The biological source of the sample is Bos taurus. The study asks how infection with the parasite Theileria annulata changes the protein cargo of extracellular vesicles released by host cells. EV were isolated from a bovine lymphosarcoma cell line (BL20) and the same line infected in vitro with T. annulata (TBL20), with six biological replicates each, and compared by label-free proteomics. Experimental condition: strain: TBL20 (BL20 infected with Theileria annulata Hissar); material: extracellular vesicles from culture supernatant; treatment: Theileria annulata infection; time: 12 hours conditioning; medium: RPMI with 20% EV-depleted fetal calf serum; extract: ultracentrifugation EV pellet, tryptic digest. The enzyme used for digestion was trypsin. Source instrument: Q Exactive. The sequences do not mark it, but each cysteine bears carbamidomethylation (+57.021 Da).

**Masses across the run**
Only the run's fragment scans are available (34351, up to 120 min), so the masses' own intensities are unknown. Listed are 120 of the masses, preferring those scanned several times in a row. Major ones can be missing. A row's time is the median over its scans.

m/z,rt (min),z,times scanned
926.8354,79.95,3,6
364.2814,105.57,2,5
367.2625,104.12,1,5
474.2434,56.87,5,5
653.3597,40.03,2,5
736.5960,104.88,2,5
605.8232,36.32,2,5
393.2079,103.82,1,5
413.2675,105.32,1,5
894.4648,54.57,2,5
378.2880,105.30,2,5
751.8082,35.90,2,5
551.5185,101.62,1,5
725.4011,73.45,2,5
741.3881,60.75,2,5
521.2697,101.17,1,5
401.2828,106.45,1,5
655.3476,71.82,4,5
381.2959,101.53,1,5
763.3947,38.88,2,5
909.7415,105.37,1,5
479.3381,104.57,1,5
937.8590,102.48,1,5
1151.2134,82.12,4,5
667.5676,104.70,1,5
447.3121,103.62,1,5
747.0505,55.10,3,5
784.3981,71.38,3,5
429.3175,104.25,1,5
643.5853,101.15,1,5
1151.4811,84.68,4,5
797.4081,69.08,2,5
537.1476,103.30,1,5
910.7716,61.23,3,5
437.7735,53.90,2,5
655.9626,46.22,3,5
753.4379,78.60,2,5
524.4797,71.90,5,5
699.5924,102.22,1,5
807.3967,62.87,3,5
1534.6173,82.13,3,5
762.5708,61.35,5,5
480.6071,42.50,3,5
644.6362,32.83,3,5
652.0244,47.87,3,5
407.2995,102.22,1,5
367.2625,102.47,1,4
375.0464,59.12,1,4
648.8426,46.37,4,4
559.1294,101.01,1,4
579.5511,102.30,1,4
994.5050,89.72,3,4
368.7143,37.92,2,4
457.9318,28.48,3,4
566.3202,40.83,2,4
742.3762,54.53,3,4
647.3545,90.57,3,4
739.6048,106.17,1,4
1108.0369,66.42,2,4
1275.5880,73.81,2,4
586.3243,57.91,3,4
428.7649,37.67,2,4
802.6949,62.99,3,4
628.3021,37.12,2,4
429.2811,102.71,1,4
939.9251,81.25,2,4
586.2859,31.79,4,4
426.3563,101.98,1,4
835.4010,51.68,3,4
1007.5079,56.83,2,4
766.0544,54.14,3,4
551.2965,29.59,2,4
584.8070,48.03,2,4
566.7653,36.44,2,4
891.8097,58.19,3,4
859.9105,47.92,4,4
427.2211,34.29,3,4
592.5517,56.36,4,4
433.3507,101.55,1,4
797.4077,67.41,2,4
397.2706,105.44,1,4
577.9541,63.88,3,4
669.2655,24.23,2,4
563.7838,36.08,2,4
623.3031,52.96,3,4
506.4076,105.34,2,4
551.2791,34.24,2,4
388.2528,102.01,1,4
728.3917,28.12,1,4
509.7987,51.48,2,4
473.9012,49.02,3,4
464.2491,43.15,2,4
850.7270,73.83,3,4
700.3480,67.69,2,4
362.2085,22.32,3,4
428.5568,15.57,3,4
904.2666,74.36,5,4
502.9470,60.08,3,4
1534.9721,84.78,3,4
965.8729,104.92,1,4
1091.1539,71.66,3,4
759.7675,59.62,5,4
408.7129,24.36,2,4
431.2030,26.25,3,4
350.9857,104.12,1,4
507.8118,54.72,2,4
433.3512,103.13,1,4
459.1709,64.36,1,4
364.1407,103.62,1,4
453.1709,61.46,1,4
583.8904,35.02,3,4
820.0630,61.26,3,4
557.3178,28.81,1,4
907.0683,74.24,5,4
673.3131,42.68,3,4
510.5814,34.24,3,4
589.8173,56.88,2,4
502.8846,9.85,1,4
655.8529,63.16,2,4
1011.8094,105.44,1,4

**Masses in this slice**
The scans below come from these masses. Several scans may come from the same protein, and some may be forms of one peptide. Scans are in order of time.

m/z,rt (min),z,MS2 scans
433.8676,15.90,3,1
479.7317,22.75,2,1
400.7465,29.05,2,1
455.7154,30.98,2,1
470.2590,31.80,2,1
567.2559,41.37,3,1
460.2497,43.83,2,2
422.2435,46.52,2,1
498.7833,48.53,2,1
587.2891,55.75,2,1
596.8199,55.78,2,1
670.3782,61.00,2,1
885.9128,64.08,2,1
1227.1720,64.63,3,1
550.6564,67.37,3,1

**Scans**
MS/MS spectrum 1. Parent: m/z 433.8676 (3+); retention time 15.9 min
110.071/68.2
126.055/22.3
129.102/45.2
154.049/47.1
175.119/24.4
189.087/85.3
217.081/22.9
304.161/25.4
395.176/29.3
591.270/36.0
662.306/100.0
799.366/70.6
What each peak is: y1 +R 175.119; y2 +E 304.161; y5 +TGE 591.270; y6 +A 662.306; y7 +H 799.366; b2 +SE 217.081; a2 189.087; imm(H) 110.071
First choice: SEGVQHATGEER
ID confidence: 0.99

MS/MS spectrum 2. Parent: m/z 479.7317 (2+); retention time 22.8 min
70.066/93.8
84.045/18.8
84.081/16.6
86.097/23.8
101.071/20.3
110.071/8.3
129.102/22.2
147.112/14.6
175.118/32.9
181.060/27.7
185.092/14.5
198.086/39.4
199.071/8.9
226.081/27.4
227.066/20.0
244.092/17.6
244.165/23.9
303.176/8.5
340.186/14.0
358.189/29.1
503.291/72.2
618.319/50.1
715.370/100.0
What each peak is: y1 +R 175.118; y2 +Q 303.176; y4 +SL 503.291; y5 +D 618.319; y6 +P 715.370; y6²⁺ 358.189; b2 +QD 244.092; b2-H2O 226.081; b2-NH3 227.066; a1 101.071; imm(P) 70.066; imm(Q-NH3) 84.045; imm(L/I) 86.097
First choice: QDPDSLQR
ID confidence: 0.99

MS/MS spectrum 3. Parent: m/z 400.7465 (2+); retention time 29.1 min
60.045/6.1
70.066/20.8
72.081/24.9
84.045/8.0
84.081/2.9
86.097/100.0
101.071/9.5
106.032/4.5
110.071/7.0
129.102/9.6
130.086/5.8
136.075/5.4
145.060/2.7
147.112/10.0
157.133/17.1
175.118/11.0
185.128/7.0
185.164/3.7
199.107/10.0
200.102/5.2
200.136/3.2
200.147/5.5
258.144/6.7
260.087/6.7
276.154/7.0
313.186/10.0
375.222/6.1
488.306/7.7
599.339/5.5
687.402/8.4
What each peak is: y1 +K 147.112; y2 +E 276.154; y3 +V 375.222; y4 +L 488.306; y6 +AQ 687.402; b2 +LA 185.128; b3 +Q 313.186; y1-H2O 129.102; y1-NH3 130.086; y2-H2O 258.144; y5-NH3 599.339; a2 157.133; internal AQ 200.102; imm(V) 72.081; imm(E-H2O) 84.045; imm(K-NH3) 84.081; imm(L/I) 86.097; imm(Q) 101.071
First choice: LAQLVEK
ID confidence: 0.99

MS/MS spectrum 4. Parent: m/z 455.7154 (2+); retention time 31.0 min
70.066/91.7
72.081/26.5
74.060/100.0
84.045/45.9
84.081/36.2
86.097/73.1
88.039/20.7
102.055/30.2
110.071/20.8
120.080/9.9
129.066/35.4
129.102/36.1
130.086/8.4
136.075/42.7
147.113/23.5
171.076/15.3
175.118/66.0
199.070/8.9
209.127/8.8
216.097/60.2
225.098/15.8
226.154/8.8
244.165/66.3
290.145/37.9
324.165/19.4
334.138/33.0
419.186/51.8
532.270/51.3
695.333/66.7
What each peak is: y1 +R 175.118; y2 +D 290.145; y3 +E 419.186; y4 +L 532.270; y5 +Y 695.333; b2 +TN 216.097; b2-NH3 199.070; a1 74.060; imm(E-H2O) 84.045; imm(L/I) 86.097; imm(D) 88.039; imm(E) 102.055; imm(Y) 136.075
First choice: TNYLEDR
ID confidence: 0.99

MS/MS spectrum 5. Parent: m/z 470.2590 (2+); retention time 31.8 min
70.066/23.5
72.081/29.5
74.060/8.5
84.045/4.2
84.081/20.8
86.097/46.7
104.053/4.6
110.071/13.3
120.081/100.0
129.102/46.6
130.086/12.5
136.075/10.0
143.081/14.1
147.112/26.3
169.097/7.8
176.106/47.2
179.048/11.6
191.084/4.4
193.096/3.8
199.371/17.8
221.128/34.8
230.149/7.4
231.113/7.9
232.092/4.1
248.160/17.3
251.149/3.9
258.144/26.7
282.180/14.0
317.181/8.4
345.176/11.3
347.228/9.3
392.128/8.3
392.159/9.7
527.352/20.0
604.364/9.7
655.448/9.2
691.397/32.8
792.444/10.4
What each peak is: y1 +K 147.112; y2 +T 248.160; y3 +V 347.228; b2 +KE 258.144; b3 +S 345.176; y1-H2O 129.102; y1-NH3 130.086; a2 230.149; a3 317.181; imm(V) 72.081; imm(T) 74.060; imm(E-H2O) 84.045; imm(K-NH3) 84.081; imm(F) 120.081
First choice: KESFTVTK
ID confidence: 0.98

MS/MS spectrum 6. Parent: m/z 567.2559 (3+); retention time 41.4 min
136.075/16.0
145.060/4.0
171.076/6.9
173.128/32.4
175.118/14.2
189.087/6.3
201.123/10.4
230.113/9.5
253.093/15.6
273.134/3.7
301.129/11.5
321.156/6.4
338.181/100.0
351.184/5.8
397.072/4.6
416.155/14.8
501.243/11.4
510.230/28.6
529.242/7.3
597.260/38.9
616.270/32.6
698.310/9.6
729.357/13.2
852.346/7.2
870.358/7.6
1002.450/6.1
What each peak is: y1 +R 175.118; y2 +Y 338.181; y4 +GD 510.230; y5 +S 597.260; y6 +T 698.310; y8 +GD 870.358; b2 +SL 201.123; b4 +YH 501.243; b5 +D 616.270; b6 +I 729.357; b9 +TGD 1002.450; y2-NH3 321.156; y8-H2O 852.346; a2 173.128; internal SG 145.060; internal TS-H2O 171.076; internal TS 189.087; internal HD 253.093; internal YH-CO 273.134; internal YH 301.129; internal YHD 416.155; internal LYHD 529.242; imm(Y) 136.075
First choice: SLYHDITGDTSGDYR
ID confidence: 0.99

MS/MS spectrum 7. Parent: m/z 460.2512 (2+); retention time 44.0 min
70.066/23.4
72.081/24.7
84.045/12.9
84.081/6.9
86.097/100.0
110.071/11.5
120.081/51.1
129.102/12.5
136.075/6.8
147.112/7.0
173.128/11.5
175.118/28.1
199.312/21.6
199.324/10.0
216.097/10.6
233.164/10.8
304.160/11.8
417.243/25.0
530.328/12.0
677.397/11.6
What each peak is: y1 +R 175.118; y2 +E 304.160; y3 +L 417.243; y4 +L 530.328; y5 +F 677.397; imm(E-H2O) 84.045; imm(L/I) 86.097; imm(F) 120.081
First choice: QNFLLER
ID confidence: 0.99

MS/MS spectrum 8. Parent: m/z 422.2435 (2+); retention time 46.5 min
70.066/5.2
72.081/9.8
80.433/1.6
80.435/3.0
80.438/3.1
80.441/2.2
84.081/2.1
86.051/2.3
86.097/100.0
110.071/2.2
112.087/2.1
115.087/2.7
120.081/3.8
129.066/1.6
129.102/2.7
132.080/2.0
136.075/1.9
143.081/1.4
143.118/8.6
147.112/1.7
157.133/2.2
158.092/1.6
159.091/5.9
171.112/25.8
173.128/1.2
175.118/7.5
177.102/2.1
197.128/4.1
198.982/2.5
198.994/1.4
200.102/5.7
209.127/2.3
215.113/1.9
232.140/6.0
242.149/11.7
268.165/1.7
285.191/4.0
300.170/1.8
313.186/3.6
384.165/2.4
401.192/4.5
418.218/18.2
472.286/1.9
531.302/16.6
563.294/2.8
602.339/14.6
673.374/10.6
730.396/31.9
What each peak is: y1 +R 175.118; y2 +G 232.140; y3 +W 418.218; y4 +L 531.302; y5 +A 602.339; y6 +A 673.374; y7 +G 730.396; b2 +LG 171.112; b3 +A 242.149; b4 +A 313.186; y1-NH3 158.092; y2-NH3 215.113; y3-NH3 401.192; a2 143.118; a4 285.191; internal AA-CO 115.087; internal GA 129.066; internal AA 143.081; internal GAA 200.102; internal LW 300.170; imm(L/I) 86.097; imm(R-NH3) 112.087; imm(W) 159.091
First choice: LGAALWGR
ID confidence: 0.99

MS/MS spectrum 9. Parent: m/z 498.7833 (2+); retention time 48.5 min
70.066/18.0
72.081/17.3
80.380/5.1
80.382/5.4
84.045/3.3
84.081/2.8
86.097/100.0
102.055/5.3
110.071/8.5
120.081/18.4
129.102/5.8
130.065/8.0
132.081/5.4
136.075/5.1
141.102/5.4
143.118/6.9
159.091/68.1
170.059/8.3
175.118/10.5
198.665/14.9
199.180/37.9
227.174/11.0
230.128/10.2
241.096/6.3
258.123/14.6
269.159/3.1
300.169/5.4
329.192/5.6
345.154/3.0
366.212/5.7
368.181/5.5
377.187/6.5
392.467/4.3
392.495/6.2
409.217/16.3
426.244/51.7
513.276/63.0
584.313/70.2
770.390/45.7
What each peak is: y1 +R 175.118; y3 +PG 329.192; y4 +P 426.244; y5 +S 513.276; y6 +A 584.313; y7 +W 770.390; b2 +LL 227.174; y4-NH3 409.217; y7-NH3²⁺ 377.187; a2 199.180; internal WA-CO 230.128; internal WA 258.123; internal LW 300.169; internal WAS 345.154; imm(P) 70.066; imm(L/I) 86.097; imm(W) 159.091
First choice: LLWASPPGR
ID confidence: 0.99

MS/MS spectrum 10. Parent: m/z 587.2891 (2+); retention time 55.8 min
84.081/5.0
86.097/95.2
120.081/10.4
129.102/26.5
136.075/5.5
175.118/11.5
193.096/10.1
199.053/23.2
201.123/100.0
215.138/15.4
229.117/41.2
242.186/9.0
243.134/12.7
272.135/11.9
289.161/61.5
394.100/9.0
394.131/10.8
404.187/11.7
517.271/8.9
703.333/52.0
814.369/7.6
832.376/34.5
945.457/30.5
What each peak is: y1 +R 175.118; y2 +N 289.161; y3 +D 404.187; y4 +I 517.271; y6 +DA 703.333; y7 +E 832.376; y8 +L 945.457; b2 +DI 229.117; y2-NH3 272.135; y7-H2O 814.369; a2 201.123; internal LE-CO 215.138; internal LE 243.134; imm(L/I) 86.097
First choice: DILEDAIDNR
ID confidence: 0.99

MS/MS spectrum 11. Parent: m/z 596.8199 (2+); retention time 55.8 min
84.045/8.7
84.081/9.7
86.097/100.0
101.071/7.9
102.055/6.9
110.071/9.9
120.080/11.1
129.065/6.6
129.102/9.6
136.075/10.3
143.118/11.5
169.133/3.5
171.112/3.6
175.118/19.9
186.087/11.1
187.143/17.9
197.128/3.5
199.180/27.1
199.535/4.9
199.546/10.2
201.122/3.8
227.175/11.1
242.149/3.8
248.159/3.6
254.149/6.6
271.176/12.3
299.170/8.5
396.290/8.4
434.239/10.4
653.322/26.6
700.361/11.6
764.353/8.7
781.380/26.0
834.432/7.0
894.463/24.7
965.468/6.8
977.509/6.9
What each peak is: none
First choice: unknown

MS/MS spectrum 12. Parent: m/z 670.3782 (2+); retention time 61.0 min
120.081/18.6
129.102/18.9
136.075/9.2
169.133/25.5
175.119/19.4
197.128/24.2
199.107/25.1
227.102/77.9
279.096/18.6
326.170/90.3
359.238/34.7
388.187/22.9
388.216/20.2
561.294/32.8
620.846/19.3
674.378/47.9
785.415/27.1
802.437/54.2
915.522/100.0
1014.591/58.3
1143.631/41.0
What each peak is: y1 +R 175.119; y3 +AL 359.238; y5 +SD 561.294; y6 +L 674.378; y7 +Q 802.437; y8 +L 915.522; y9 +V 1014.591; y10 +E 1143.631; y11²⁺ +P 620.846; b2 +VP 197.128; b3 +E 326.170; y7-NH3 785.415; a2 169.133; internal PE-CO 199.107; internal PE 227.102
First choice: VPEVLQLSDALR
ID confidence: 0.99

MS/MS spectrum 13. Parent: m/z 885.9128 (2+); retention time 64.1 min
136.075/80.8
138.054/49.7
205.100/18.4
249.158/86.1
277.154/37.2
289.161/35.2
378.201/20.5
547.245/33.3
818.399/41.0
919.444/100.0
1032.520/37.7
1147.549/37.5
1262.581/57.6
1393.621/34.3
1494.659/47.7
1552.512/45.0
What each peak is: y2 +NR 289.161; y4 +EE 547.245; y7 +TAV 818.399; y8 +T 919.444; y9 +L 1032.520; y10 +D 1147.549; y11 +D 1262.581; y12 +M 1393.621; y13 +T 1494.659; b2 +YL 277.154; b3 +T 378.201; a2 249.158; imm(Y) 136.075
First choice: YLTMDDLTTAVEENR
ID confidence: 0.99

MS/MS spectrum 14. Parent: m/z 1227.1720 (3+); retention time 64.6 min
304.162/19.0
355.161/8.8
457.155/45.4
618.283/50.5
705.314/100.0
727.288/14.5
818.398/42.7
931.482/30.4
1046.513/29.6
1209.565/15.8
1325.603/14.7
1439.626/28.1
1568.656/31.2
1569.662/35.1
What each peak is: y2 +ER 304.162; y5 +GQE 618.283; y6 +S 705.314; y7 +L 818.398; y8 +L 931.482; y9 +D 1046.513; y10 +Y 1209.565; y12 +DD 1439.626; y13 +E 1568.656; internal PEQ 355.161; internal PDED 457.155; internal PEQQED 727.288; y13 13C 1569.662
First choice: AELGSPDEDPEQQEDEQDVEDDYDLLSGQEER
ID confidence: 0.90

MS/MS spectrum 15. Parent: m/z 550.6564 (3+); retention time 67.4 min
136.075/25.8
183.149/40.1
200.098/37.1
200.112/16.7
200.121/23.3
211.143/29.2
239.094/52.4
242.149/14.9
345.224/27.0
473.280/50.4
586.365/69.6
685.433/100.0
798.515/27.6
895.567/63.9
What each peak is: y3 +GLR 345.224; y4 +Q 473.280; y5 +L 586.365; y6 +V 685.433; y7 +L 798.515; y8 +P 895.567; internal PL-CO 183.149; internal PL 211.143; internal LQ 242.149
First choice: EVLQEGVPLVLQGLR
ID confidence: 0.90

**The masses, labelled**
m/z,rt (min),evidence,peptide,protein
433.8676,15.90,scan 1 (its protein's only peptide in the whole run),SEGVQHATGEER,CFDP2 (rests on one peptide)
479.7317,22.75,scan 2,QDPDSLQR,FDPS
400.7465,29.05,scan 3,LAQLVEK,STXBP3
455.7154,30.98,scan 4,TNYLEDR,STXBP3
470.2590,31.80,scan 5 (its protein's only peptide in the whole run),KESFTVTK,DTHD1 (rests on one peptide)
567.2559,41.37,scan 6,SLYHDITGDTSGDYR,ANXA11
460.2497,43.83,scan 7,QNFLLER,CARS1
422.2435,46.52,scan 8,LGAALWGR,PTPRCAP
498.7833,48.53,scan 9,LLWASPPGR,PTPRCAP
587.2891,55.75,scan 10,DILEDAIDNR,STXBP3
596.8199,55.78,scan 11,not assigned,-
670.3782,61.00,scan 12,VPEVLQLSDALR,CARS1
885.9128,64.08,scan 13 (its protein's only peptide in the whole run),YLTMDDLTTAVEENR,BCAT1 (rests on one peptide)
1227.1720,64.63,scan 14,AELGSPDEDPEQQEDEQDVEDDYDLLSGQEER,PTPRCAP
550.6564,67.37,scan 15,EVLQEGVPLVLQGLR,ISG15

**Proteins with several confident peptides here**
- Scans 3, 4 and 10: 3 peptides of Syntaxin-binding protein 3 (STXBP3, A3KMZ0). These scans cover residues 207-213, 480-489 and 519-525 of its 592 residues.
- Scans 7 and 12: 2 peptides of Cysteine--tRNA ligase, cytoplasmic (CARS1, A0AAF6DLF4). These scans cover residues 192-198 and 702-713 of its 843 residues.
- Scans 8, 9 and 14: 3 peptides of Protein tyrosine phosphatase receptor type C-associated protein (PTPRCAP, Q1RMJ1). These scans cover residues 68-75, 79-87 and 91-122 of its 202 residues.